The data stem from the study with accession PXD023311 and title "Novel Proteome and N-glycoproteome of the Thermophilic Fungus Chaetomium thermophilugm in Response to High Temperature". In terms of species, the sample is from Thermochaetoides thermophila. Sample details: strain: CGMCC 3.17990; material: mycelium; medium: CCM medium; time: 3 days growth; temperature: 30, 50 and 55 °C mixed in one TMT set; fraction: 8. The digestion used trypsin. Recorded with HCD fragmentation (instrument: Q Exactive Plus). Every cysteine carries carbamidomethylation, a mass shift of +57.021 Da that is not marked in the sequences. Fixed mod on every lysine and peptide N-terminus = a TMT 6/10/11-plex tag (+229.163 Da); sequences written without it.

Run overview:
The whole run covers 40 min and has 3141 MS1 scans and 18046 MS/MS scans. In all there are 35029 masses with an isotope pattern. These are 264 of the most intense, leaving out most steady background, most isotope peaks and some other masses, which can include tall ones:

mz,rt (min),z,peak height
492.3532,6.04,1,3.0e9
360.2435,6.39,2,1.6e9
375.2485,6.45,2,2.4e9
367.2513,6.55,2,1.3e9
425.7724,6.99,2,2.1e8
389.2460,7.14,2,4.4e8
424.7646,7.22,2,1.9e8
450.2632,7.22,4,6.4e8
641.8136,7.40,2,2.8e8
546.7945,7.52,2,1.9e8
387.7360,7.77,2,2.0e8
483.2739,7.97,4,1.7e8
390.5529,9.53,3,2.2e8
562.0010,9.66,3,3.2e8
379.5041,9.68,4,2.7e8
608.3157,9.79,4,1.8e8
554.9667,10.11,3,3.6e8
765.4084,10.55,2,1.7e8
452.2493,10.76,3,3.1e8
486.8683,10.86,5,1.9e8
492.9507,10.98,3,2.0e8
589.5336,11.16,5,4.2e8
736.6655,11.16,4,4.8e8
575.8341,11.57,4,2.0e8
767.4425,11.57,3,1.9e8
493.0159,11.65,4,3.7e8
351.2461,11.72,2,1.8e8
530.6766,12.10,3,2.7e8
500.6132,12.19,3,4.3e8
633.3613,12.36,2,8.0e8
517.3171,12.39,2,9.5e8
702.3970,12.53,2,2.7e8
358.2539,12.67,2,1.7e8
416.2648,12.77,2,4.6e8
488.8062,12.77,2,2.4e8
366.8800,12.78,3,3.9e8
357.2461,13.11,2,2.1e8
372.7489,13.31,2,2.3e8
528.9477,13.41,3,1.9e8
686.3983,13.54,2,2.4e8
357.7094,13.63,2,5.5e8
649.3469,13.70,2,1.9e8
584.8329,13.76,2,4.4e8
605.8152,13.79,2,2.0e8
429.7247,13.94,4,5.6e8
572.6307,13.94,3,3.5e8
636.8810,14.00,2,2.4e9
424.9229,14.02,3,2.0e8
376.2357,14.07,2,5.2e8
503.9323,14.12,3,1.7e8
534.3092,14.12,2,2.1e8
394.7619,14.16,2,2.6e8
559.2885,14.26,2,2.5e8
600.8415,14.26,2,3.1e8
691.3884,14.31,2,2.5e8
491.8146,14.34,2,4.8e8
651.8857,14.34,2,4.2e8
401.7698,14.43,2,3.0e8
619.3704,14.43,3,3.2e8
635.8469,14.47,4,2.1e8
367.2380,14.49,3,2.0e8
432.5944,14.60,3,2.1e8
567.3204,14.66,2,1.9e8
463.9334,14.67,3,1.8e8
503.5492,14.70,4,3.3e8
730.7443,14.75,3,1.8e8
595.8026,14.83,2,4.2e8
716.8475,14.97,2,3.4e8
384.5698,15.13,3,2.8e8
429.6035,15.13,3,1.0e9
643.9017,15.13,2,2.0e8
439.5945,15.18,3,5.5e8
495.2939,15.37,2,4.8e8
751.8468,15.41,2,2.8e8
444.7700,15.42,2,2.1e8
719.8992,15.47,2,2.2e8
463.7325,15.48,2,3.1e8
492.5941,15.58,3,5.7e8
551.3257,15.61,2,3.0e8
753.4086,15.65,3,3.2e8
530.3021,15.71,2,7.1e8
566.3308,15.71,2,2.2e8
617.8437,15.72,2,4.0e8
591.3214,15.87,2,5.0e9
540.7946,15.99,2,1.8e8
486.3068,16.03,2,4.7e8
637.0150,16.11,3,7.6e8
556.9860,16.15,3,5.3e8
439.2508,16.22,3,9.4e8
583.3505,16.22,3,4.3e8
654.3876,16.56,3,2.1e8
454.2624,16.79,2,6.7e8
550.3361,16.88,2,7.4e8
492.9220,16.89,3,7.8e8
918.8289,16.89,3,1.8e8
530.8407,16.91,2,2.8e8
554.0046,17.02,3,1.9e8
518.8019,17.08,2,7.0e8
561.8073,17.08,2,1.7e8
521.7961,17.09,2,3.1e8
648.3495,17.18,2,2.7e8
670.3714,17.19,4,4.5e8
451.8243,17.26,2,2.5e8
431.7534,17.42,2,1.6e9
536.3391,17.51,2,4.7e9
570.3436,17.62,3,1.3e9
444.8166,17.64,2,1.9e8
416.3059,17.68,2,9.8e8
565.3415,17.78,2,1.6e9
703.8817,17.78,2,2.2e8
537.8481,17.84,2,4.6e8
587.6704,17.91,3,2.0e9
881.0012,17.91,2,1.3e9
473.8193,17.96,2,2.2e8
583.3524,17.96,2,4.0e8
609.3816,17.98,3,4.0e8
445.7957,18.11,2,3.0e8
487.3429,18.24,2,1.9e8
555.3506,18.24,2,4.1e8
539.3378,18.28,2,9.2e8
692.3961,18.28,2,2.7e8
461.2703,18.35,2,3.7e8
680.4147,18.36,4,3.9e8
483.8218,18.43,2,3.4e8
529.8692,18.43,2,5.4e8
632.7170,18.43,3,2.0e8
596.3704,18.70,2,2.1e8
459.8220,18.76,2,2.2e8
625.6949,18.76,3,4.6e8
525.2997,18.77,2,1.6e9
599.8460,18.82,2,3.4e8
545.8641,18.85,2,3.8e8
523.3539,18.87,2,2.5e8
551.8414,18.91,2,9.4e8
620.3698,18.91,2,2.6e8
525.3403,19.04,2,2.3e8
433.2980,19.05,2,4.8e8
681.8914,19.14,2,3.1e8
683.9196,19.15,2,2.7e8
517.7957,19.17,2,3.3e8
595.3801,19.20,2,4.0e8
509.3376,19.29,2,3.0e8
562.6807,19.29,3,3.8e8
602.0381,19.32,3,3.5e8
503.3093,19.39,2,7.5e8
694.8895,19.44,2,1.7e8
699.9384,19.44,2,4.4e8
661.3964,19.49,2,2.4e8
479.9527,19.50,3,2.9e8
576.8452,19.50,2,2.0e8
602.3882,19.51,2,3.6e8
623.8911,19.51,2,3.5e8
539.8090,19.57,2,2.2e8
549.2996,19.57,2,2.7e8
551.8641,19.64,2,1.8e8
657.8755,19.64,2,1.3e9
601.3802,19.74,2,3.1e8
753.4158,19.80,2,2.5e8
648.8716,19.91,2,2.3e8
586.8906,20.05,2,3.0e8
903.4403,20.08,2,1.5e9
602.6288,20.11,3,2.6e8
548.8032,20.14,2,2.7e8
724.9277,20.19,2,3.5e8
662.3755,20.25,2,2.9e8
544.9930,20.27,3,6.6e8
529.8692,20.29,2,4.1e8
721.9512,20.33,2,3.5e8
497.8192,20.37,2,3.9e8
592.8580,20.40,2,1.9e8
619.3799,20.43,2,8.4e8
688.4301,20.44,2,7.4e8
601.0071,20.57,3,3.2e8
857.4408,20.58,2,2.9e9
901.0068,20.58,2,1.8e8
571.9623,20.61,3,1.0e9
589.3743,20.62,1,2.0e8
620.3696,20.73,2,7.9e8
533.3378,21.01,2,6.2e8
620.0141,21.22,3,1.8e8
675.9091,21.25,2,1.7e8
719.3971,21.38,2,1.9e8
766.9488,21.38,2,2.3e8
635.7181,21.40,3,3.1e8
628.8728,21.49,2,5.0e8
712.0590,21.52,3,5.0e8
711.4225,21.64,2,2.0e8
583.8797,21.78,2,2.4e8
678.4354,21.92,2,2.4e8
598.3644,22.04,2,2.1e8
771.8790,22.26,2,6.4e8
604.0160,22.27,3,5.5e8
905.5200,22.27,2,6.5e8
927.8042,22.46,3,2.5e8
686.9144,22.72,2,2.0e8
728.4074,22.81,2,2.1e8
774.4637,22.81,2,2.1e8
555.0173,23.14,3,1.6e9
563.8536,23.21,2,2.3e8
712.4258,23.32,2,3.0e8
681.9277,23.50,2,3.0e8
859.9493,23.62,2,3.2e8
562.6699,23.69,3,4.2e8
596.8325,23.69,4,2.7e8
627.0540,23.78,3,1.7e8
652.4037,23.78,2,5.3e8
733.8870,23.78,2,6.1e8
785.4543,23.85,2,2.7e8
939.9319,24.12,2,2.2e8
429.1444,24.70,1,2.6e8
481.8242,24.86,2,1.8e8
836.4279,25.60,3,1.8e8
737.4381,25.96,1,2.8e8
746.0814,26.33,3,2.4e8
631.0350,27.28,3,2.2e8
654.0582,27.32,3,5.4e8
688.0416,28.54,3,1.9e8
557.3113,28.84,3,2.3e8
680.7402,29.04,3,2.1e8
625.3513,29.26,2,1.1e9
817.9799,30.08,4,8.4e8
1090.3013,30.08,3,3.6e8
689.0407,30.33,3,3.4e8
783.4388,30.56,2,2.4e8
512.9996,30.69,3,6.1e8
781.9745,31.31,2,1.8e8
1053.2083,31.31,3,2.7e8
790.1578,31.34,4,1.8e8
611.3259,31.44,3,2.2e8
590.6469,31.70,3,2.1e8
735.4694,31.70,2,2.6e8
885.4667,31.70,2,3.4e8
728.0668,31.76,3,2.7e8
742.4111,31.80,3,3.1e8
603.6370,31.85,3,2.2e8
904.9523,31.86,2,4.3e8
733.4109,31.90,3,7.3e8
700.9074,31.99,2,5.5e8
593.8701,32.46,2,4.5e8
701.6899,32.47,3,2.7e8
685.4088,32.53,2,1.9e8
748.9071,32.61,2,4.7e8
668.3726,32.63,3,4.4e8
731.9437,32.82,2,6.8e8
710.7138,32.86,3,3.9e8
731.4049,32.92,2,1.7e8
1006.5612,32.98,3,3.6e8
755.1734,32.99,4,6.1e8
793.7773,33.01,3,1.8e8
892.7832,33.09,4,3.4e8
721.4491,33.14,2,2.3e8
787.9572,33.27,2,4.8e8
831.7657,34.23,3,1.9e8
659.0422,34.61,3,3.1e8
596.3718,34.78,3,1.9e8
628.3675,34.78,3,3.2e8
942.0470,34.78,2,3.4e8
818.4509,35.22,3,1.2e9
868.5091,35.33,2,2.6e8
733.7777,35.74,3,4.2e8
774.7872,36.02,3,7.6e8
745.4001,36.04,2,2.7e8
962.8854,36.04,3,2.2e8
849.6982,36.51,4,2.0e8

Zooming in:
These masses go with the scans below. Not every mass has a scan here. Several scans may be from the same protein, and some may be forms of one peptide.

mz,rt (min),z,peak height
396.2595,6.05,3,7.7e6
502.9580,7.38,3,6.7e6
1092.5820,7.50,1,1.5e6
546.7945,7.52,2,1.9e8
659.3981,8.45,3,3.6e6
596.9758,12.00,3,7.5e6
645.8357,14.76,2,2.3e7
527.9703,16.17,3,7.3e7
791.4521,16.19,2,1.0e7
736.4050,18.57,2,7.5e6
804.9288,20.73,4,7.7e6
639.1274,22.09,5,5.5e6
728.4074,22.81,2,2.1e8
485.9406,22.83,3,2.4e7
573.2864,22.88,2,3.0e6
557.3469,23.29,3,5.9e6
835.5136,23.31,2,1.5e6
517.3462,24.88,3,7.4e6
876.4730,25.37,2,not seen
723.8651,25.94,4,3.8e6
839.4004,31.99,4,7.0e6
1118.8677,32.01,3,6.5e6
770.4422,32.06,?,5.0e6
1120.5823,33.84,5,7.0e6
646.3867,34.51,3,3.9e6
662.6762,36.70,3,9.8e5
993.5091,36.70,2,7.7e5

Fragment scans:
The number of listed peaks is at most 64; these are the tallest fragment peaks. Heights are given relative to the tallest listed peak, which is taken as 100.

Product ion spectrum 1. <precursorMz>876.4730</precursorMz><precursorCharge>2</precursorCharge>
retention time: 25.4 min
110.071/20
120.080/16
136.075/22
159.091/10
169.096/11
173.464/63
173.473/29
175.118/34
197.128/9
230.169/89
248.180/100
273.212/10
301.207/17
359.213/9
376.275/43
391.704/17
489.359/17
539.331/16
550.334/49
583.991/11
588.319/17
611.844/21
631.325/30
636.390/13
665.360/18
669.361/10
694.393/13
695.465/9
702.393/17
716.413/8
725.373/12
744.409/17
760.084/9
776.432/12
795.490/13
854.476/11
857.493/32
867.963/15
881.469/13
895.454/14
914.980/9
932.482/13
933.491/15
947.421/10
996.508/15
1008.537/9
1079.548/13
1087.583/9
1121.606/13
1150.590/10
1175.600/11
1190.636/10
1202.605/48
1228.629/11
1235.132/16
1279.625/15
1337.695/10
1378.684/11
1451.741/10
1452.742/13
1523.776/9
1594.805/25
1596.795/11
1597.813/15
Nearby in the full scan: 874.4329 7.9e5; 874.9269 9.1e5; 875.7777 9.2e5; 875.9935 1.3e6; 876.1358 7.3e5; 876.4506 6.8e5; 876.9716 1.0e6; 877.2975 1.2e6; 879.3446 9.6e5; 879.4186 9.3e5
Peak annotations: y1 +R = 175.12; y4 +IYV = 550.33; y5 +D = 665.36; y7 +TE = 895.45; y8 +L = 1008.54; y9 +L = 1121.61; y12 +SNE = 1451.74; b1 +A = 301.21; b4 +SNE = 631.33; b5 +L = 744.41; b6 +L = 857.49; b8 +TE = 1087.58; b9 +D = 1202.61; a1 = 273.21; a5 = 716.41; parent-NH3²⁺ = 867.96; imm. Y = 136.08; whole tag = 230.17; y12 iso1 = 1452.74
Matches: {"ASNELLTEDIYVR": "very strong, 99%"}
Protein: Uncharacterized protein (CTHT_0067350, G0SGS1, Chaetomium thermophilum)

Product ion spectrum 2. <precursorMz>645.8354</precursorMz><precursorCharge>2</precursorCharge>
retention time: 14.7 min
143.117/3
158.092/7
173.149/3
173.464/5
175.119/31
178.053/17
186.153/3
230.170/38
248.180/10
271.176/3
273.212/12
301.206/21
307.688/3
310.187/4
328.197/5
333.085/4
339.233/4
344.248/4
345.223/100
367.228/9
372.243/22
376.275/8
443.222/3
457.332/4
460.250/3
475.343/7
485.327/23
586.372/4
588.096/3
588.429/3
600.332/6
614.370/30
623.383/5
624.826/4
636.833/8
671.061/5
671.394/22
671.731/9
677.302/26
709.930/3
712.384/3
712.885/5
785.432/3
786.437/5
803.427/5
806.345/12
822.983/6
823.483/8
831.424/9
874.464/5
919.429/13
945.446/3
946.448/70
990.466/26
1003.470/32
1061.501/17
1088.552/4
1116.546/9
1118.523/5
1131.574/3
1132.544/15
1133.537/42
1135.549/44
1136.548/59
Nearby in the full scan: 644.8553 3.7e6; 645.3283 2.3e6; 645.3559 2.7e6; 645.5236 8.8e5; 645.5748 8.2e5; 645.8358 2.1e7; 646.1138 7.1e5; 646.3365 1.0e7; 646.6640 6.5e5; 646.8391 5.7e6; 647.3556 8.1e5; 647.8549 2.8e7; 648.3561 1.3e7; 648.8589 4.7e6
Peak annotations: y1 +R = 175.12; y3 +GI = 345.22; y4 +D = 460.25; y6 +GC = 677.30; y7 +E = 806.35; y8 +L = 919.43; y9 +A = 990.47; b1 +A = 301.21; b2 +A = 372.24; b3 +L = 485.33; b4 +E = 614.37; b5 +G = 671.39; b6 +C = 831.42; b7 +D = 946.45; b8 +G = 1003.47; b9 +I = 1116.55; y1-NH3 = 158.09; y2-NH3 = 271.18; y3-NH3 = 328.20; y4-NH3 = 443.22; a1 = 273.21; a2 = 344.25; a3 = 457.33; a4 = 586.37; a6 = 803.43; a9 = 1088.55; parent-H2O²⁺ = 636.83; int(GCD) = 333.09; whole tag = 230.17
Matches: {"AALEGCDGIR": "very strong, 99%"}
Protein: U1 small nuclear ribonucleoprotein 70 kDa-like protein (CTHT_0025670, G0S615, Chaetomium thermophilum)

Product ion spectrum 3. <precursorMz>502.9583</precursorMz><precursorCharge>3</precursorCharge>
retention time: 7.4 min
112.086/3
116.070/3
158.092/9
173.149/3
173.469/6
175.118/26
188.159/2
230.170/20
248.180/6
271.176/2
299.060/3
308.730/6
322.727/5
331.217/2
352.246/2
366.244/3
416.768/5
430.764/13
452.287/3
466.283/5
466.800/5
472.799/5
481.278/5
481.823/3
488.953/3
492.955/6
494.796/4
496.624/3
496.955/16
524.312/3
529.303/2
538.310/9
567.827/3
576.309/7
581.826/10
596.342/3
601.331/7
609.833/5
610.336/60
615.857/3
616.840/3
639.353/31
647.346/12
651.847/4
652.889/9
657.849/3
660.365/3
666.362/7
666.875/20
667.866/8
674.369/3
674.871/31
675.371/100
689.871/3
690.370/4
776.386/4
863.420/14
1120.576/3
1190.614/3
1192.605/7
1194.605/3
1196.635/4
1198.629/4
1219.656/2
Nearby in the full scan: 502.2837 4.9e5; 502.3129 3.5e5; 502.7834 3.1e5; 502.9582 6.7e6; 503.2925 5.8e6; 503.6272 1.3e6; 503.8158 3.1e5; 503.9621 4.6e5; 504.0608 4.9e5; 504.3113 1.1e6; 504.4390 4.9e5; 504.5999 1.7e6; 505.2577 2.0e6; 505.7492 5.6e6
Peak annotations: no ion series assigned
Matches: no confident match

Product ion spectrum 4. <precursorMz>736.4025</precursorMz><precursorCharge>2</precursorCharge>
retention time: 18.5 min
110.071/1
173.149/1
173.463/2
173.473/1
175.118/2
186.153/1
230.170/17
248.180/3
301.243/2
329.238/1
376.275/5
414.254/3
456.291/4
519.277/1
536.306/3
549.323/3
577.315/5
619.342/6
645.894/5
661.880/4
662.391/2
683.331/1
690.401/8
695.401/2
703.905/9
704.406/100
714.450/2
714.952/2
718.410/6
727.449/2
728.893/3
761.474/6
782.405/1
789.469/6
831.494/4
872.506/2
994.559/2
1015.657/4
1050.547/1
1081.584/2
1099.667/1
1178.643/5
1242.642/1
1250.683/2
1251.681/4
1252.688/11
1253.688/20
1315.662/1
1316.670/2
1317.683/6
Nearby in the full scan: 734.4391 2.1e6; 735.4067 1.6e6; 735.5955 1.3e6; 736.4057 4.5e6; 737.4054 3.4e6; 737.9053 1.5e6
Peak annotations: y1 +K = 376.28; y2 +C = 536.31; y4 +VM(ox) = 782.41; b2 +PS = 414.25; b3 +Y = 577.32; b4 +I = 690.40; b5 +V = 789.47; y2-NH3 = 519.28; y3-CH4SO = 619.34; y4-CH4SO = 718.41; y5-CH4SO = 831.49; y6-CH4SO = 994.56; y7-CH4SO = 1081.58; b6-CH4SO = 872.51; a3 = 549.32; a5 = 761.47; parent-CH4SO²⁺ = 704.41; whole tag = 230.17
Matches: {"PSYIVM(ox)CK": "strong, 90%"}
Protein: Inhibitor I9 domain-containing protein (CTHT_0030080, G0S3P0, Chaetomium thermophilum)

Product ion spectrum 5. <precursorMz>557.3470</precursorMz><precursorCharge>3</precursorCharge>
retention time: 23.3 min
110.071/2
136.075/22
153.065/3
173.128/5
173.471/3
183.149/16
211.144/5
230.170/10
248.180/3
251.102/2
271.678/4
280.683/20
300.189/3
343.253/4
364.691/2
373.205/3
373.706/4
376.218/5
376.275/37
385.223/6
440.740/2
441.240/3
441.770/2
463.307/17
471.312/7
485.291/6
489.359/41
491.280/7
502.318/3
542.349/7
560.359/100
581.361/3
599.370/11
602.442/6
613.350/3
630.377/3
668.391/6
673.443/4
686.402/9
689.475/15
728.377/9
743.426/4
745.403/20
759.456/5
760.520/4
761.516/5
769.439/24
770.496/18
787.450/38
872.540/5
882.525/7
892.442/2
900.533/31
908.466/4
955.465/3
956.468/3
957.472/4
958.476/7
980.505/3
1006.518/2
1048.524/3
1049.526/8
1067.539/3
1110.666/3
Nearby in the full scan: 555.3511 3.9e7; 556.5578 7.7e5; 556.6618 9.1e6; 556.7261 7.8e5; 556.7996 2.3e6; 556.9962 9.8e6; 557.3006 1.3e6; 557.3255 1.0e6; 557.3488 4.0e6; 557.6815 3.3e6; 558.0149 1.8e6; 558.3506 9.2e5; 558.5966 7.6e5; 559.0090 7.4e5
Peak annotations: y1 +K = 376.28; y2 +S = 463.31; y3 +P = 560.36; y3²⁺ = 280.68; y4 +I = 673.44; y5 +P = 770.50; b1 +L = 343.25; b2 +Q = 471.31; b3 +A = 542.35; b4 +G = 599.37; b5 +S = 686.40; b6 +T = 787.45; b7 +L = 900.53; b9 +PI = 1110.67; y3-H2O²⁺ = 271.68; b4-H2O = 581.36; b5-H2O = 668.39; b6-H2O = 769.44; b7-H2O = 882.53; a6 = 759.46; a7 = 872.54; int(LP-CO) = 183.15; int(LP) = 211.14; whole tag = 230.17
Matches: {"LQAGSTLPIPSK": "very strong, 99%"}
Protein: Macro domain-containing protein (CTHT_0030920, G0S469, Chaetomium thermophilum)

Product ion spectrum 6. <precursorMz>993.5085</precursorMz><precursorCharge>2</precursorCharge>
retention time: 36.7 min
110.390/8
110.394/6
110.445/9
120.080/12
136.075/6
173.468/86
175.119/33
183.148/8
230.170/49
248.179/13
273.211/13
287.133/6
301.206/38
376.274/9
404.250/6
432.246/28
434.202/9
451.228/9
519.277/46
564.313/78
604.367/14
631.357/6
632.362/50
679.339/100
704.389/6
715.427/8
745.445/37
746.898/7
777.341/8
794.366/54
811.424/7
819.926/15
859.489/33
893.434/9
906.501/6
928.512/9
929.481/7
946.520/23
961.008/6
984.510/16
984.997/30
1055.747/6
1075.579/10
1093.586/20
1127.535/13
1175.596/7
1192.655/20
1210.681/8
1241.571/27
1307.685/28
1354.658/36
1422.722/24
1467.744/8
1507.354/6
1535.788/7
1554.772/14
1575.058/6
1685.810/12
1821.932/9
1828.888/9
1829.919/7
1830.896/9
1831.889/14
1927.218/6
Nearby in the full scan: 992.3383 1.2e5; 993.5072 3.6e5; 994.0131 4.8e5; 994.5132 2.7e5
Peak annotations: y1 +R = 175.12; y3 +FE = 451.23; y4 +I = 564.31; y5 +D = 679.34; y6 +N(deam) = 794.37; y7 +V = 893.43; y9 +SF = 1127.54; y10 +N = 1241.57; y11 +L = 1354.66; y12 +I = 1467.74; y13 +S = 1554.77; y14 +M = 1685.81; b1 +A = 301.21; b2 +M = 432.25; b3 +S = 519.28; b4 +I = 632.36; b5 +L = 745.45; b6 +N = 859.49; b7 +S = 946.52; b8 +F = 1093.59; b9 +V = 1192.66; b10 +N(deam) = 1307.69; b11 +D = 1422.72; b12 +I = 1535.79; y2-NH3 = 287.13; y3-NH3 = 434.20; y6-NH3 = 777.34; b7-H2O = 928.51; b8-H2O = 1075.58; a1 = 273.21; a2 = 404.25; a4 = 604.37; parent-H2O²⁺ = 984.51; parent-NH3²⁺ = 985.00; imm. F = 120.08; whole tag = 230.17
Matches: {"AMSILNSFVN(deam)DIFER": "very strong, 99%"}
Protein: Histone H2B (CTHT_0048210, G0SAY2, Chaetomium thermophilum)

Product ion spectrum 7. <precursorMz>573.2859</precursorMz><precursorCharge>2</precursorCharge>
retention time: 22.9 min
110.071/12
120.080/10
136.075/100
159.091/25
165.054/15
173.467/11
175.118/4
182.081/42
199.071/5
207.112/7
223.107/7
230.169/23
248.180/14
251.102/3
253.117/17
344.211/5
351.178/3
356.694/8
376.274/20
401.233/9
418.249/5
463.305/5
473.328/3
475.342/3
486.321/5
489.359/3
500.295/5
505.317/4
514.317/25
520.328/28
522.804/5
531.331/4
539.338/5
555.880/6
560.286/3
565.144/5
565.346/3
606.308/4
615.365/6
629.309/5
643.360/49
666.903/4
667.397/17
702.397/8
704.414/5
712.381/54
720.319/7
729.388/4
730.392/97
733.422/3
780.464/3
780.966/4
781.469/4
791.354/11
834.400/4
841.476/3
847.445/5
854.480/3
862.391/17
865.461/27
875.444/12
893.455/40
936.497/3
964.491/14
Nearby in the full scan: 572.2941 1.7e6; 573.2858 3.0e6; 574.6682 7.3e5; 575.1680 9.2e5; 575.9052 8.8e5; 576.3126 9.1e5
Peak annotations: no ion series assigned
Matches: none found
Several fragments fit a peptide of similar m/z: ESGGCAAWFGSK, charge 3, m/z 572.29; its peaks: y1 = 376.27; y2 = 463.31; y3 = 520.33; b4 = 560.29; y4 = 667.40; b5 = 720.32; b6 = 791.35; b7 = 862.39

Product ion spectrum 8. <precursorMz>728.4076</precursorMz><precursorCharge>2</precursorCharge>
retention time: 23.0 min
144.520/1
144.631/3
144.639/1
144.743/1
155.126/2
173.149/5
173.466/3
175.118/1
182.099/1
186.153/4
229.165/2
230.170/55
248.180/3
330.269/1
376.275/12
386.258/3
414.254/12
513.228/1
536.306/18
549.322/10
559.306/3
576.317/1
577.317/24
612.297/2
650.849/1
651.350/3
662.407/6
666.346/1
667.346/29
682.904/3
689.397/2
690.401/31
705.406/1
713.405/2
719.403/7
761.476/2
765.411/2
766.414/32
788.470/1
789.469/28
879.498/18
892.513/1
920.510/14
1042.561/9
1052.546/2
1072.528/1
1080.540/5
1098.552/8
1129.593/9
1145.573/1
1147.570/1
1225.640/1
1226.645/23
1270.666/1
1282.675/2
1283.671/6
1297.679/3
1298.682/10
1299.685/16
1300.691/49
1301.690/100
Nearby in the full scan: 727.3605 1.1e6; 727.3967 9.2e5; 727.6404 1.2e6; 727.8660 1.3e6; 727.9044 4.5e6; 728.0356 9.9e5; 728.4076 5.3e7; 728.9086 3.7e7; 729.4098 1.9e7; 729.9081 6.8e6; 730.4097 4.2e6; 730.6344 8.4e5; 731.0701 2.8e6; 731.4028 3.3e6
Compared with scan 4, the neutral mass is about 15.99 Da lighter. The peaks in common include that scan's b2, b3, b4, b5, y1 and y2. Shifted by that mass: that scan's y4 to 766.41.
Peak annotations: y1 +K = 376.28; y2 +C = 536.31; y3 +M = 667.35; y4 +V = 766.41; y5 +I = 879.50; y6 +Y = 1042.56; y7 +S = 1129.59; b2 +PS = 414.25; b3 +Y = 577.32; b4 +I = 690.40; b5 +V = 789.47; b6 +M = 920.51; b7 +C = 1080.54; b3-H2O = 559.31; a2 = 386.26; a3 = 549.32; a4 = 662.41; a5 = 761.48; a6 = 892.51; a7 = 1052.55; parent-H2O²⁺ = 719.40; whole tag = 230.17
Matches: {"PSYIVMCK": "very strong, 99%"}
Protein: Inhibitor I9 domain-containing protein (CTHT_0030080, G0S3P0, Chaetomium thermophilum)

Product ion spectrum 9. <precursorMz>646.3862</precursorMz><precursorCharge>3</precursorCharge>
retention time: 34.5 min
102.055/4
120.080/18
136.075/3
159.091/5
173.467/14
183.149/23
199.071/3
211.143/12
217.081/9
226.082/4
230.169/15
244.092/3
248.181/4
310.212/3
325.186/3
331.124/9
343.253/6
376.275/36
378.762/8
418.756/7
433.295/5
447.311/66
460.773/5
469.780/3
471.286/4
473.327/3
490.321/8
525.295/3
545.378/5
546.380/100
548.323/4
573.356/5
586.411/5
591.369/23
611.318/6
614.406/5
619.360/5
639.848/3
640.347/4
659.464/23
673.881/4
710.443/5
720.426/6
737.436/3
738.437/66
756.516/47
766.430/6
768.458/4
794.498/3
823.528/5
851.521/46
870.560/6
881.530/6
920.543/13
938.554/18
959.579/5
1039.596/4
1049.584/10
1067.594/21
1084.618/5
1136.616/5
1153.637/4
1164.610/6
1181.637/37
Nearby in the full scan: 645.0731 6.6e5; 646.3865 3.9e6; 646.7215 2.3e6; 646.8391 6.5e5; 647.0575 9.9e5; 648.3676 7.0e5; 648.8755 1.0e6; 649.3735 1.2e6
Peak annotations: y1 +K = 376.28; y2 +A = 447.31; y3 +V = 546.38; y4 +I = 659.46; y5 +P = 756.52; y5²⁺ = 378.76; y6 +N = 870.56; b1 +L = 343.25; b2 +F = 490.32; b3 +T = 591.37; b4 +F = 738.44; b5 +I = 851.52; b6 +S = 938.55; b7 +E = 1067.59; b8 +N = 1181.64; b3-H2O = 573.36; b4-H2O = 720.43; b6-H2O = 920.54; b7-H2O = 1049.58; b8-NH3 = 1164.61; a4 = 710.44; a5 = 823.53; a7 = 1039.60; a8 = 1153.64; int(PI-CO) = 183.15; int(SE-H2O) = 199.07; int(PI) = 211.14; int(SE) = 217.08; int(EN-H2O) = 226.08; int(EN) = 244.09; int(PIV) = 310.21; int(NPI) = 325.19; int(SEN) = 331.12; imm. E = 102.06; imm. F = 120.08; whole tag = 230.17
Matches: {"LFTFISENPIVAK": "very strong, 99%"}
Protein: Endoplasmic reticulum transmembrane protein (CTHT_0058330, G0SCT2, Chaetomium thermophilum)

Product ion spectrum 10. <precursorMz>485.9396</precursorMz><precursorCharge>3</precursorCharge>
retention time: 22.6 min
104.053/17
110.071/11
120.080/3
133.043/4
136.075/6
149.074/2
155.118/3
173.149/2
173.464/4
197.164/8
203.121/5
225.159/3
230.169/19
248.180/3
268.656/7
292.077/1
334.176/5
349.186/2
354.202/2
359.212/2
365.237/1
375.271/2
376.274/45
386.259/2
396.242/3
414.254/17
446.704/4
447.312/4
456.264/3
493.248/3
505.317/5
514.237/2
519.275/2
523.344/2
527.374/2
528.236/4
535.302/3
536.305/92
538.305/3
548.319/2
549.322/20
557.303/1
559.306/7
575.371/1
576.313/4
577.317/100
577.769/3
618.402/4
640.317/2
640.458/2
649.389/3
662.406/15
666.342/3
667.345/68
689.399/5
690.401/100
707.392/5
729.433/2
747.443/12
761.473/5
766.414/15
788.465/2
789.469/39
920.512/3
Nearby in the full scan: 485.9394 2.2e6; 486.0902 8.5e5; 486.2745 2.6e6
Same neutral mass as scan 8, in a different charge state and at about the same time. The peaks in common include that scan's b3, b4, b5, b6, y1, y2, y3 and y4.
Peak annotations: y1 +K = 376.27; y2 +C = 536.31; y2²⁺ = 268.66; y3 +M = 667.35; y3²⁺ = 334.18; y4 +V = 766.41; b2 +PS = 414.25; b3 +Y = 577.32; b4 +I = 690.40; b5 +V = 789.47; b6 +M = 920.51; y2-NH3 = 519.28; b2-H2O = 396.24; b3-H2O = 559.31; a2 = 386.26; a3 = 549.32; a4 = 662.41; a5 = 761.47; int(MC) = 292.08; imm. M = 104.05; imm. C(cam) = 133.04; imm. Y = 136.08; whole tag = 230.17
Matches: {"PSYIVMCK": "very strong, 99%"}
Protein: Inhibitor I9 domain-containing protein (CTHT_0030080, G0S3P0, Chaetomium thermophilum)

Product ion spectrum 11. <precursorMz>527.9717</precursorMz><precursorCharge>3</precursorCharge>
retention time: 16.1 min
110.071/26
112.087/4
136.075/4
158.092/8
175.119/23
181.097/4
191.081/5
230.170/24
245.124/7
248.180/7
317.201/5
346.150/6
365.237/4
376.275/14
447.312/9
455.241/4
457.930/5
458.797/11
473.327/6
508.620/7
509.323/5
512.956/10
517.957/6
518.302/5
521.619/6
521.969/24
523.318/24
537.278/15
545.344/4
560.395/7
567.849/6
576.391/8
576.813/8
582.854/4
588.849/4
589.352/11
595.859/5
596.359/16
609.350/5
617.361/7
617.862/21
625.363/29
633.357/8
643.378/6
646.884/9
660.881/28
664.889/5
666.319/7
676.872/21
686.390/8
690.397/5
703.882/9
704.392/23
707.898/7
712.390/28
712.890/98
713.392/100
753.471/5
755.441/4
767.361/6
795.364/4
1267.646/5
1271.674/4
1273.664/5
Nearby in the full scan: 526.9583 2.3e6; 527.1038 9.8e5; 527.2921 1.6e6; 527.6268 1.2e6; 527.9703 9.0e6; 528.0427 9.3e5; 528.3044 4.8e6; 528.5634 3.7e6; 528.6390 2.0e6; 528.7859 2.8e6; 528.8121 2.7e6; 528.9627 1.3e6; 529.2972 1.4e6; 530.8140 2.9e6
Peak annotations: y1 +R = 175.12; y5 = 537.28; y6 +E = 666.32; y7 +E = 795.36; y8²⁺ +K = 576.81; y9²⁺ +I = 633.36; b1 +S = 317.20; b4²⁺ +IKE = 458.80; b5²⁺ +E = 523.32; b7²⁺ +FG = 625.36; b8²⁺ +A = 660.88; b9²⁺ +S = 704.39; y1-NH3 = 158.09; y2-NH3 = 245.12; parent-H2O³⁺ = 521.97; imm. R-NH3 = 112.09; whole tag = 230.17
Matches: {"SIKEEFGASR": "very strong, 99%"}
Protein: L-glutamate gamma-semialdehyde dehydrogenase (CTHT_0060010, G0SEX2, Chaetomium thermophilum)

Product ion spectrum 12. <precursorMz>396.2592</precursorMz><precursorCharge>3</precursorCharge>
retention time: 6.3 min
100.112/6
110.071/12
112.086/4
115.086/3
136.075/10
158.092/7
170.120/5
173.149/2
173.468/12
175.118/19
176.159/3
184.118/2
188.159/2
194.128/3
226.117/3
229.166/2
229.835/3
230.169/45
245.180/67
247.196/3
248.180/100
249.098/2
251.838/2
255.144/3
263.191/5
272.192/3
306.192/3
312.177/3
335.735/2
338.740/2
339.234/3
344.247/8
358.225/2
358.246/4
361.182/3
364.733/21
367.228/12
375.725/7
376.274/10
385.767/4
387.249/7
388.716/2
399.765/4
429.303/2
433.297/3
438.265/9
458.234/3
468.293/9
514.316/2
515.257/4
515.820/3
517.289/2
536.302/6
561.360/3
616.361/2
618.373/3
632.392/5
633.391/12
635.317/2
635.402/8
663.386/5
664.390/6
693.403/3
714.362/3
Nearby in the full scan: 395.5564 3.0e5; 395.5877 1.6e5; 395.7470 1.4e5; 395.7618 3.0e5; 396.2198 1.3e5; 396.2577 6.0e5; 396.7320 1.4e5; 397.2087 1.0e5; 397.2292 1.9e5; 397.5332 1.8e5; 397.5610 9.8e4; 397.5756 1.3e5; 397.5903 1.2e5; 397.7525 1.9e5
Peak annotations: no ion series assigned
Matches: not identified

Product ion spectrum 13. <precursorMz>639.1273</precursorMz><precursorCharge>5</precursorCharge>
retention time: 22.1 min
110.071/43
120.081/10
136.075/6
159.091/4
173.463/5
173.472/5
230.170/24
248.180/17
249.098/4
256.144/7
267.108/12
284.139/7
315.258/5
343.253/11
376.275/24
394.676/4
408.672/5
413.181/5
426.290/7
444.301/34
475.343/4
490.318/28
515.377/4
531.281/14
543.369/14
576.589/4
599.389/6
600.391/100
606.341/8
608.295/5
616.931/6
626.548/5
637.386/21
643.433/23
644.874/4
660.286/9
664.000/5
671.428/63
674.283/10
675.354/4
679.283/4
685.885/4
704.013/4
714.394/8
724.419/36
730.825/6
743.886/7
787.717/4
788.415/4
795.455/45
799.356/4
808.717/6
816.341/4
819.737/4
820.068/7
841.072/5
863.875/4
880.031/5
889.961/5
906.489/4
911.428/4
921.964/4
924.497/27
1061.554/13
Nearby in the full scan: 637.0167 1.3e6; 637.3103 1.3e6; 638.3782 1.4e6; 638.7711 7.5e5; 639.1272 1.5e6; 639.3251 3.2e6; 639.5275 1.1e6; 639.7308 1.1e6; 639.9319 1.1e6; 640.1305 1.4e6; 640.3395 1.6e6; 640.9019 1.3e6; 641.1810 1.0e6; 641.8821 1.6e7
Peak annotations: y1 +K = 376.28; y2 +N = 490.32; y3 +F = 637.39; y4 +S = 724.42; y5 +A = 795.46; y6 +E = 924.50; y7 +H = 1061.55; y7²⁺ = 531.28; y10²⁺ +PVI = 685.89; y11²⁺ +G = 714.39; y14²⁺ +HM(ox)M = 921.96; y18³⁺ = 808.72; y19³⁺ +P = 841.07; b1 +L = 343.25; b2 +T = 444.30; b3 +V = 543.37; b4 +G = 600.39; b5 +A = 671.43; b10²⁺ = 675.35; b11²⁺ +H = 743.89; b14²⁺ +M(ox)MG = 911.43; y6-H2O = 906.49; y14-CH4SO²⁺ = 889.96; b2-H2O = 426.29; a1 = 315.26; a3 = 515.38; a5 = 643.43; int(EH-H2O) = 249.10; int(PW-CO) = 256.14; int(EH) = 267.11; int(PW) = 284.14; int(PWE) = 413.18; int(PWEHE) = 679.28; int(PWEHEH) = 816.34; imm. H = 110.07; imm. F = 120.08; imm. W = 159.09; whole tag = 230.17
Matches: {"LTVGAPWEHEHM(ox)MGPVIHEASFNK": "weak, 60%", "LTVGAPWEHEHMM(ox)GPVIHEASFNK": "weak, 40%"}
The peaks do not settle the modification site.
Protein: L-glutamate gamma-semialdehyde dehydrogenase (CTHT_0060010, G0SEX2, Chaetomium thermophilum)

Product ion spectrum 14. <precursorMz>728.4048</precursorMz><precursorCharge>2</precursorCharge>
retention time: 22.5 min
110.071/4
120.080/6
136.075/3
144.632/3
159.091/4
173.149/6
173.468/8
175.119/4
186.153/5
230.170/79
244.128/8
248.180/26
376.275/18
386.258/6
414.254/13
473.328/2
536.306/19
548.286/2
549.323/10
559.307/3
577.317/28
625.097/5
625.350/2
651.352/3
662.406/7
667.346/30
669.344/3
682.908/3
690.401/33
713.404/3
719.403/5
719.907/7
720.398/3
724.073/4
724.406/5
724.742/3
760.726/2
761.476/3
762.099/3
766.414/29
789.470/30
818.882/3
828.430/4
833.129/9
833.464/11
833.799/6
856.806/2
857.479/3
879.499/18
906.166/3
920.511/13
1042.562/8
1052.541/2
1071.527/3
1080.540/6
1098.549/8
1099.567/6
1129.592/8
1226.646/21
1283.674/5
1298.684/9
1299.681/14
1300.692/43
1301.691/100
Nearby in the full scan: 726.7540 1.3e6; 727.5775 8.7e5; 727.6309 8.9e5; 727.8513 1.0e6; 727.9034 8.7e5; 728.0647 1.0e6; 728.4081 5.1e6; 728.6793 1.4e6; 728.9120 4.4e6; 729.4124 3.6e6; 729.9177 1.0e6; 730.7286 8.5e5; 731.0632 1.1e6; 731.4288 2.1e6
The same neutral mass as scan 10, in a different charge state and at about the same time. Shared peaks include that scan's b3, b4, b5, b6, y1, y2, y3 and y4.
Peak annotations: y1 +K = 376.28; y2 +C = 536.31; y3 +M = 667.35; y4 +V = 766.41; y5 +I = 879.50; y6 +Y = 1042.56; y7 +S = 1129.59; b2 +PS = 414.25; b3 +Y = 577.32; b4 +I = 690.40; b5 +V = 789.47; b6 +M = 920.51; b7 +C = 1080.54; b3-H2O = 559.31; a2 = 386.26; a3 = 549.32; a4 = 662.41; a5 = 761.48; a7 = 1052.54; parent-H2O²⁺ = 719.40; imm. Y = 136.08; whole tag = 230.17; parent-H2O²⁺ iso1 = 719.91
Matches: {"PSYIVMCK": "very strong, 99%"}
Protein: Inhibitor I9 domain-containing protein (CTHT_0030080, G0S3P0, Chaetomium thermophilum)

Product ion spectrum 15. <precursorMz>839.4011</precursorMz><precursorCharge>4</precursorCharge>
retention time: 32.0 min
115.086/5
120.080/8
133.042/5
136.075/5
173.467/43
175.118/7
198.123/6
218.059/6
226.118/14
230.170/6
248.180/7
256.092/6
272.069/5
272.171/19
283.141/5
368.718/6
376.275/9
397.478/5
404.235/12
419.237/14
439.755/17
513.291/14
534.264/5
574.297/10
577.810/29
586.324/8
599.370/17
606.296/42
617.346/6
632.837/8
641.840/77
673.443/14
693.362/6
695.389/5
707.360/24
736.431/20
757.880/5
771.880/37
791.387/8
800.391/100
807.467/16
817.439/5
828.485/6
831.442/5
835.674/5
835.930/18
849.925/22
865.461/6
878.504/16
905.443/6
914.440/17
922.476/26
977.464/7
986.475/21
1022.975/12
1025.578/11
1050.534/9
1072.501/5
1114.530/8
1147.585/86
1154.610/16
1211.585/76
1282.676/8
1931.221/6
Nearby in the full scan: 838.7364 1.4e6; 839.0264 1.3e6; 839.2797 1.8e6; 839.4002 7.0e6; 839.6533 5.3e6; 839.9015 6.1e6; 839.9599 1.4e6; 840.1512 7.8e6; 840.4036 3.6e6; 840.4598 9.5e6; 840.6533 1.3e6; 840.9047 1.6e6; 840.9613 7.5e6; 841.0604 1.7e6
Peak annotations: y1 +R = 175.12; y2 +P = 272.17; y3 +F = 419.24; y5 +YL = 695.39; y8 +GSM(ox) = 986.48; y9 +Q = 1114.53; y10 +P = 1211.59; y10²⁺ = 606.30; b4 = 599.37; b5 +H = 736.43; b5²⁺ = 368.72; b6 +A = 807.47; b6²⁺ = 404.24; b7 +A = 878.50; b7²⁺ = 439.76; b8 +F = 1025.58; b8²⁺ = 513.29; b9 +E = 1154.61; b9²⁺ = 577.81; b10 +Q = 1282.68; b10²⁺ = 641.84; b11²⁺ +M = 707.36; b12²⁺ +E = 771.88; b13²⁺ +G = 800.39; b14²⁺ +V = 849.93; b15²⁺ +E = 914.44; b17²⁺ +CG = 1022.98; b18²⁺ +V = 1072.50; y7-CH4SO = 865.46; y8-CH4SO = 922.48; y9-CH4SO = 1050.53; y10-CH4SO = 1147.59; y10-CH4SO²⁺ = 574.30; b10-H2O²⁺ = 632.84; b13-H2O²⁺ = 791.39; b15-H2O²⁺ = 905.44; int(PQ-CO) = 198.12; int(CG) = 218.06; int(PQ) = 226.12; int(PQG) = 283.14; imm. F = 120.08; imm. C(cam) = 133.04; imm. Y = 136.08; whole tag = 230.17
Matches: {"ANALHAAFEQMEGVECGVPQGSM(ox)YLFPR": "very strong, 99%"}
Protein: Glutamate pyruvate transaminase (CTHT_0044020, G0S8Z8, Chaetomium thermophilum)

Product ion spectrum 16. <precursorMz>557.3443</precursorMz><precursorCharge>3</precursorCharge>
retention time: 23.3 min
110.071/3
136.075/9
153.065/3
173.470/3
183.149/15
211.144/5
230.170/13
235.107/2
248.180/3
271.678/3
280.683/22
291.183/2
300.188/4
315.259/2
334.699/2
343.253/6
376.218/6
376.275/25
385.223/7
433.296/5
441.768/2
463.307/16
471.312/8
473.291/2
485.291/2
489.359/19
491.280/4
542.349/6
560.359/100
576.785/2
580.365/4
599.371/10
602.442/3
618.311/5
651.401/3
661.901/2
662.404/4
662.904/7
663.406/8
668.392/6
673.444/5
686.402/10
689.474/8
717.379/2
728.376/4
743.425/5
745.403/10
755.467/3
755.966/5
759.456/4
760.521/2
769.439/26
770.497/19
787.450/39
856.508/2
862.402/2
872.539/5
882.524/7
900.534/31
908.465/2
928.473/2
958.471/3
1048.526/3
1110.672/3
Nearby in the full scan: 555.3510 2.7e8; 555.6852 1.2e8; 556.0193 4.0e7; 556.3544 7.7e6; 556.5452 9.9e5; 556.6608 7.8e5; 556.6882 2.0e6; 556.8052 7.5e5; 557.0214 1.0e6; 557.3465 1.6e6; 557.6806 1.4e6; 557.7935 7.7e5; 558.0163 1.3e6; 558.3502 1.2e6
Same precursor as scan 5 and at about the same time. Shared peaks include that scan's b7, b9, y1, y2, y3, y3²⁺, y4 and y5.
Peak annotations: y1 +K = 376.28; y2 +S = 463.31; y3 +P = 560.36; y3²⁺ = 280.68; y4 +I = 673.44; y5 +P = 770.50; b1 +L = 343.25; b2 +Q = 471.31; b3 +A = 542.35; b4 +G = 599.37; b5 +S = 686.40; b6 +T = 787.45; b7 +L = 900.53; b9 +PI = 1110.67; y3-H2O²⁺ = 271.68; b5-H2O = 668.39; b6-H2O = 769.44; b7-H2O = 882.52; a1 = 315.26; a6 = 759.46; a7 = 872.54; int(LP-CO) = 183.15; int(LP) = 211.14; whole tag = 230.17
Matches: {"LQAGSTLPIPSK": "very strong, 99%"}
Protein: Macro domain-containing protein (CTHT_0030920, G0S469, Chaetomium thermophilum)

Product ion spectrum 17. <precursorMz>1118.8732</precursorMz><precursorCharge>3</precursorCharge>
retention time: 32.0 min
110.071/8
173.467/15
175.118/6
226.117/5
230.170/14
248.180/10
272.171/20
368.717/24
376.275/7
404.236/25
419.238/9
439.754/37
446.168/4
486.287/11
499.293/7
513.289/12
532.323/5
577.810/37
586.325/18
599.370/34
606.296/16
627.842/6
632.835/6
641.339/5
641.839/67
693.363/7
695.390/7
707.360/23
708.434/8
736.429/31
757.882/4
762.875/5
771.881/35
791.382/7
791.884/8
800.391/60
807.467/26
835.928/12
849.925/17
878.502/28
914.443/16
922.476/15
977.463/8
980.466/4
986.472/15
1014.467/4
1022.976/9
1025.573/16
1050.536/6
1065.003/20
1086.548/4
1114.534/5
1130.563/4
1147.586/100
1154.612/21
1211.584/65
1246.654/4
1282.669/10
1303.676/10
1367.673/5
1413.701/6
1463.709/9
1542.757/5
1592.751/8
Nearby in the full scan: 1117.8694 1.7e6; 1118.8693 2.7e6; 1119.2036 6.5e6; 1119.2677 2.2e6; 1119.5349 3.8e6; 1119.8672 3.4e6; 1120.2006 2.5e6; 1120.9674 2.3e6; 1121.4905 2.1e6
The same neutral mass as scan 15, in a different charge state and at about the same time. Shared peaks include scan 15's y1, y2, y3, y5, y8, y9, y10 and y10²⁺.
Peak annotations: y1 +R = 175.12; y2 +P = 272.17; y3 +F = 419.24; y4 +L = 532.32; y5 +Y = 695.39; y8 +GSM(ox) = 986.47; y9 +Q = 1114.53; y10 +P = 1211.58; y10²⁺ = 606.30; y12 +GV = 1367.67; b3 +ANA = 486.29; b4 +L = 599.37; b5 +H = 736.43; b5²⁺ = 368.72; b6 +A = 807.47; b6²⁺ = 404.24; b7 +A = 878.50; b7²⁺ = 439.75; b8 +F = 1025.57; b8²⁺ = 513.29; b9 +E = 1154.61; b9²⁺ = 577.81; b10 +Q = 1282.67; b10²⁺ = 641.84; b11 +M = 1413.70; b11²⁺ = 707.36; b12 +E = 1542.76; b12²⁺ = 771.88; b13²⁺ +G = 800.39; b14²⁺ +V = 849.93; b15²⁺ +E = 914.44; b17²⁺ +CG = 1022.98; y8-CH4SO = 922.48; y9-CH4SO = 1050.54; y10-CH4SO = 1147.59; y11-CH4SO = 1246.65; y12-CH4SO = 1303.68; y13-CH4SO = 1463.71; y14-CH4SO = 1592.75; b10-H2O²⁺ = 632.84; b12-H2O²⁺ = 762.88; b13-H2O²⁺ = 791.38; b13-NH3²⁺ = 791.88; b17-NH3²⁺ = 1014.47; a5 = 708.43; int(PQ) = 226.12; int(QMEG) = 446.17; imm. H = 110.07; whole tag = 230.17
Matches: {"ANALHAAFEQMEGVECGVPQGSM(ox)YLFPR": "strong, 90%"}
Protein: Glutamate pyruvate transaminase (CTHT_0044020, G0S8Z8, Chaetomium thermophilum)

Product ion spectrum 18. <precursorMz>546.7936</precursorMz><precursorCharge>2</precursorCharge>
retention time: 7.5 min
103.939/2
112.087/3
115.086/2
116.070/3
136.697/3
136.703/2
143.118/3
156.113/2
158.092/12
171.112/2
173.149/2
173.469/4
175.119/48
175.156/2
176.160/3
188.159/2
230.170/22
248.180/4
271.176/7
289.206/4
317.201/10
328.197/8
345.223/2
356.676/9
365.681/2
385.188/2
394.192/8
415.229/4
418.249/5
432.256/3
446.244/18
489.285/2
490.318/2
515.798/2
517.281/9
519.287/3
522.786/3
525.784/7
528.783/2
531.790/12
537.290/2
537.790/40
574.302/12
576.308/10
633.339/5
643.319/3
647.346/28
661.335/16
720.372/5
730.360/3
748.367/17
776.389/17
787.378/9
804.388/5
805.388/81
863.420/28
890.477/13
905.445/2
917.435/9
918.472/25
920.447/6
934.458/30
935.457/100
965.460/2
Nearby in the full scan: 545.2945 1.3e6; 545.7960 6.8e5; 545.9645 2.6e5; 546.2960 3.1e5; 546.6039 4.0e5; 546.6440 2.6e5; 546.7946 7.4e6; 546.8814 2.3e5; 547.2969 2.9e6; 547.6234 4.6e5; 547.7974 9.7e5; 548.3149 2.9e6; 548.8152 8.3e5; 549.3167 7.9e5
Peak annotations: y1 +R = 175.12; y3 +GI = 345.22; y4 +S = 432.26; y5 +S = 519.29; y6 +G = 576.31; y7 +A = 647.35; y8 +E = 776.39; b1 +S = 317.20; b2 +E = 446.24; b3 +A = 517.28; b4 +G = 574.30; b5 +S = 661.34; b6 +S = 748.37; b7 +G = 805.39; b8 +I = 918.47; y1-NH3 = 158.09; y2-NH3 = 271.18; y3-NH3 = 328.20; y4-NH3 = 415.23; b5-H2O = 643.32; b6-H2O = 730.36; b7-H2O = 787.38; a1 = 289.21; a2 = 418.25; a3 = 489.29; a5 = 633.34; a6 = 720.37; a8 = 890.48; parent-H2O²⁺ = 537.79; int(GI-CO) = 143.12; int(GI) = 171.11; imm. R-NH3 = 112.09; whole tag = 230.17
Matches: {"SEAGSSGIR": "very strong, 99%"}
Protein: Dynein light chain (CTHT_0058240, G0SCS3, Chaetomium thermophilum)

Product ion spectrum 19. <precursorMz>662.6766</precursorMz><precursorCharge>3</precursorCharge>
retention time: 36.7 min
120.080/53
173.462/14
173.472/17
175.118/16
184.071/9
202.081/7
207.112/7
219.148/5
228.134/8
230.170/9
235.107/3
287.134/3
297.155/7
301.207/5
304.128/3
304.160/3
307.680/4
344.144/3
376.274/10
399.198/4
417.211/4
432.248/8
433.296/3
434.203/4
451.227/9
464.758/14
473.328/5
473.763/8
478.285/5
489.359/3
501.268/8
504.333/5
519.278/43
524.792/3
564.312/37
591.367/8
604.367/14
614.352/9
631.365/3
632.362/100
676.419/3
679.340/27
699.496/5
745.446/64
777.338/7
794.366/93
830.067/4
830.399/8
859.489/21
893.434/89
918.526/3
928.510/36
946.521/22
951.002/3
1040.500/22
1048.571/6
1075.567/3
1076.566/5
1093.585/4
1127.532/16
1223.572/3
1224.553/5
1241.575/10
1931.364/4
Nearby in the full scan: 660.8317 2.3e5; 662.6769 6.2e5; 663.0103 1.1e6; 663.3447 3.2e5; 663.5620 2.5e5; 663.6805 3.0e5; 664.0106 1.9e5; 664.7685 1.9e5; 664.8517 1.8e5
Same neutral mass as scan 6, in a different charge state and at about the same time. Recurring here: that scan's y1, y3, y4, y5, y6, y7, y9 and y10.
Peak annotations: y1 +R = 175.12; y2 +E = 304.16; y3 +F = 451.23; y4 +I = 564.31; y5 +D = 679.34; y6 +N(deam) = 794.37; y7 +V = 893.43; y8 +F = 1040.50; y9 +S = 1127.53; y10 +N = 1241.58; b1 +A = 301.21; b2 +M = 432.25; b3 +S = 519.28; b4 +I = 632.36; b5 +L = 745.45; b6 +N = 859.49; b7 +S = 946.52; b8 +F = 1093.59; y2-NH3 = 287.13; y3-NH3 = 434.20; y6-NH3 = 777.34; y10-H2O = 1223.57; y10-NH3 = 1224.55; b3-H2O = 501.27; b4-H2O = 614.35; b7-H2O = 928.51; b8-NH3 = 1076.57; a4 = 604.37; a7 = 918.53; int(NS-H2O) = 184.07; int(NS) = 202.08; int(SF-CO) = 207.11; int(LN) = 228.13; int(SF) = 235.11; int(N(deam)DI) = 344.14; imm. F = 120.08; whole tag = 230.17
Matches: {"AMSILNSFVN(deam)DIFER": "very strong, 99%"}
Protein: Histone H2B (CTHT_0048210, G0SAY2, Chaetomium thermophilum)

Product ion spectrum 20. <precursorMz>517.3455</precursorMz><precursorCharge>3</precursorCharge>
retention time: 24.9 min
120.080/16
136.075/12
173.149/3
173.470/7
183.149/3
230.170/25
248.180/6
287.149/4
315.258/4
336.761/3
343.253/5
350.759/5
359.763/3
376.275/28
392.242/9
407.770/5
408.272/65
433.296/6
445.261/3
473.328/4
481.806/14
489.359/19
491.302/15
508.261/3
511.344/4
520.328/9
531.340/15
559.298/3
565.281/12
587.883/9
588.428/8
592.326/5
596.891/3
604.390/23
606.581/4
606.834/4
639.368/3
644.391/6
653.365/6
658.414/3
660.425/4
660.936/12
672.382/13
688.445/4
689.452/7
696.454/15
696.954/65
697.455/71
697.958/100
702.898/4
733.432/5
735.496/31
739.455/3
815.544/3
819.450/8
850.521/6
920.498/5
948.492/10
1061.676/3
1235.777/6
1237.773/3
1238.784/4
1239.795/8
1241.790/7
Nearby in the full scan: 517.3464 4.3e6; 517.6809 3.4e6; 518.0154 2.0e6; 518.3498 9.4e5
Peak annotations: y1 +K = 376.28; y2 +L = 489.36; y3 +V = 588.43; y4 +F = 735.50; y5 +D = 850.52; y6²⁺ +K = 604.39; b1 +I = 343.25; b2²⁺ +K = 350.76; b3 +D = 815.54; b3²⁺ = 408.27; b4²⁺ +F = 481.81; b5 +V = 1061.68; b5²⁺ = 531.34; b6²⁺ +L = 587.88; a1 = 315.26; parent-H2O³⁺ = 511.34; imm. F = 120.08; whole tag = 230.17
Matches: {"IKDFVLK": "very strong, 99%"}
Protein: PUM-HD domain-containing protein (CTHT_0010150, G0S0I6, Chaetomium thermophilum)

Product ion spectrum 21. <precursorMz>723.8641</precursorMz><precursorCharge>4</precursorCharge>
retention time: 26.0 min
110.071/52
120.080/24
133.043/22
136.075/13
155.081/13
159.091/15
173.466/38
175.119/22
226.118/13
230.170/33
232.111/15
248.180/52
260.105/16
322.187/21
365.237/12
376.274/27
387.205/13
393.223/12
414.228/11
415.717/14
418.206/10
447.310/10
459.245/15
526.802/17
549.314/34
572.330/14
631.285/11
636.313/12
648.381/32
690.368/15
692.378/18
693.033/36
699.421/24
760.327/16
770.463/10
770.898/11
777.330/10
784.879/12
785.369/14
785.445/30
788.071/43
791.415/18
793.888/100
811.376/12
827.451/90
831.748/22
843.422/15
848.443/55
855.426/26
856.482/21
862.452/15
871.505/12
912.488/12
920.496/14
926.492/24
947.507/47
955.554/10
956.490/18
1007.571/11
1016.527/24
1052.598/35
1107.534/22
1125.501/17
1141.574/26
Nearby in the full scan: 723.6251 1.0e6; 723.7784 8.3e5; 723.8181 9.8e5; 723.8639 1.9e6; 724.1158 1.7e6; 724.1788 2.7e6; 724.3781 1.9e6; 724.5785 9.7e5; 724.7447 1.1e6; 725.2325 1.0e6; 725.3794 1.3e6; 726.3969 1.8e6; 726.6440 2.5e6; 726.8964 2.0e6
Peak annotations: y1 +R = 175.12; y2 +F = 322.19; y3 +H = 459.25; y4 +L = 572.33; y7 +PGT = 827.45; y7²⁺ = 414.23; y8 +E = 956.49; y10 +GQ = 1141.57; y15²⁺ = 793.89; y16²⁺ +V = 843.42; b4 = 690.37; b5 +T = 791.42; b6 +G = 848.44; b7 +V = 947.51; b8 +C = 1107.53; y11-NH3²⁺ = 636.31; y15-H2O²⁺ = 784.88; y15-NH3²⁺ = 785.37; int(PG) = 155.08; int(VC-CO) = 232.11; int(VC) = 260.11; imm. H = 110.07; imm. F = 120.08; imm. C(cam) = 133.04; whole tag = 230.17
Matches: {"M(ox)LEATGVCVVPGSGFGQEPGTLHFR with an M+1 precursor": "very strong, 99%"}
Protein: Glutamate pyruvate transaminase (CTHT_0044020, G0S8Z8, Chaetomium thermophilum)

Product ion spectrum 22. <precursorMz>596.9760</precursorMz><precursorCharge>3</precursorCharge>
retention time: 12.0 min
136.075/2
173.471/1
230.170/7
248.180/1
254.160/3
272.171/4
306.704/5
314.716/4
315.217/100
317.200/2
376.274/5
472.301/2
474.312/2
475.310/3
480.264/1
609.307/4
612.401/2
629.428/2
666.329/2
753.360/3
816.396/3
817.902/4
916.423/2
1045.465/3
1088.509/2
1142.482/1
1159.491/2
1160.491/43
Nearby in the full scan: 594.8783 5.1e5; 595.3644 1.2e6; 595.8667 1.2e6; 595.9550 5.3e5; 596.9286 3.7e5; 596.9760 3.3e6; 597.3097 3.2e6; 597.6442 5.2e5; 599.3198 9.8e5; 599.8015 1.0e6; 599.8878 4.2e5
Peak annotations: y1 +K = 376.27; y3 +PR = 629.43; y3²⁺ = 315.22; b1 +S = 317.20; b2 +Y = 480.26; b3 +E = 609.31; b4 +G = 666.33; b5 +S = 753.36; b6 +Y = 916.42; b7 +E = 1045.47; b8 +D = 1160.49; y3-NH3 = 612.40; y3-NH3²⁺ = 306.70; b8-H2O = 1142.48; int(PR) = 254.16; imm. Y = 136.08; whole tag = 230.17
Matches: {"SYEGSYEDPRK": "very strong, 99%"}
Protein: U1 small nuclear ribonucleoprotein 70 kDa-like protein (CTHT_0025670, G0S615, Chaetomium thermophilum)

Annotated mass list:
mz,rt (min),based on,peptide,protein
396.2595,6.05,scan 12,unassigned,-
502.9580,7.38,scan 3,unassigned,-
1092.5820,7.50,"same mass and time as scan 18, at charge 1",SEAGSSGIR,Dynein light chain (G0SCS3)
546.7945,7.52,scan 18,SEAGSSGIR,Dynein light chain (G0SCS3)
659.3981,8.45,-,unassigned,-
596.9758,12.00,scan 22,SYEGSYEDPRK,U1 small nuclear ribonucleoprotein 70 kDa-like protein (G0S615)
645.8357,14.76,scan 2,AALEGCDGIR,U1 small nuclear ribonucleoprotein 70 kDa-like protein (G0S615)
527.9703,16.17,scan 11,SIKEEFGASR,L-glutamate gamma-semialdehyde dehydrogenase (G0SEX2)
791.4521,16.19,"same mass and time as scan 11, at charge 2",SIKEEFGASR,L-glutamate gamma-semialdehyde dehydrogenase (G0SEX2)
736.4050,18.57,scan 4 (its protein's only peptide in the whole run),PSYIVM(ox)CK,Inhibitor I9 domain-containing protein (G0S3P0) (rests on one peptide)
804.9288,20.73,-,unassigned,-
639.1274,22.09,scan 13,LTVGAPWEHEHM(ox)MGPVIHEASFNK (site uncertain),L-glutamate gamma-semialdehyde dehydrogenase (G0SEX2)
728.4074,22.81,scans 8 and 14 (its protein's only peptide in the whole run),PSYIVMCK,Inhibitor I9 domain-containing protein (G0S3P0) (rests on one peptide)
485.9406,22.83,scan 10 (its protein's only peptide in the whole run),PSYIVMCK,Inhibitor I9 domain-containing protein (G0S3P0) (rests on one peptide)
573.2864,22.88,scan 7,unassigned,-
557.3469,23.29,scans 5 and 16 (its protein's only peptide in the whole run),LQAGSTLPIPSK,Macro domain-containing protein (G0S469) (rests on one peptide)
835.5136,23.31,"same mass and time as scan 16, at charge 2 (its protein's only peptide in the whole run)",LQAGSTLPIPSK,Macro domain-containing protein (G0S469) (rests on one peptide)
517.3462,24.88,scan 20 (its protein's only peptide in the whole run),IKDFVLK,PUM-HD domain-containing protein (G0S0I6) (rests on one peptide)
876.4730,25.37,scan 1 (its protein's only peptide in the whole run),ASNELLTEDIYVR,Uncharacterized protein (G0SGS1) (rests on one peptide)
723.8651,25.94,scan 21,M(ox)LEATGVCVVPGSGFGQEPGTLHFR with an M+1 precursor,Glutamate pyruvate transaminase (G0S8Z8)
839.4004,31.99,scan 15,ANALHAAFEQMEGVECGVPQGSM(ox)YLFPR,Glutamate pyruvate transaminase (G0S8Z8)
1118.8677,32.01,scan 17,ANALHAAFEQMEGVECGVPQGSM(ox)YLFPR,Glutamate pyruvate transaminase (G0S8Z8)
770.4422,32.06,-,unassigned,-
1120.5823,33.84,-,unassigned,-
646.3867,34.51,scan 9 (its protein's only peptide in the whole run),LFTFISENPIVAK,Endoplasmic reticulum transmembrane protein (G0SCT2) (rests on one peptide)
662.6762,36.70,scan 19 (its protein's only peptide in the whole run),AMSILNSFVN(deam)DIFER,Histone H2B (G0SAY2) (rests on one peptide)
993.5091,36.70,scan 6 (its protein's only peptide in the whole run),AMSILNSFVN(deam)DIFER,Histone H2B (G0SAY2) (rests on one peptide)

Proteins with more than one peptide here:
- Scans 2 and 22: 2 peptides of U1 small nuclear ribonucleoprotein 70 kDa-like protein (CTHT_0025670, G0S615, Chaetomium thermophilum). These scans cover residues 166-175 and 373-383 of its 387 residues.
- Scans 11 and 13: 2 peptides of L-glutamate gamma-semialdehyde dehydrogenase (CTHT_0060010, G0SEX2, Chaetomium thermophilum). These scans cover residues 361-384 and 537-546 of its 1051 residues.
- Scans 15, 17 and 21: 2 peptides of Glutamate pyruvate transaminase (CTHT_0044020, G0S8Z8, Chaetomium thermophilum). These scans cover residues 384-411 and 437-461 of its 488 residues.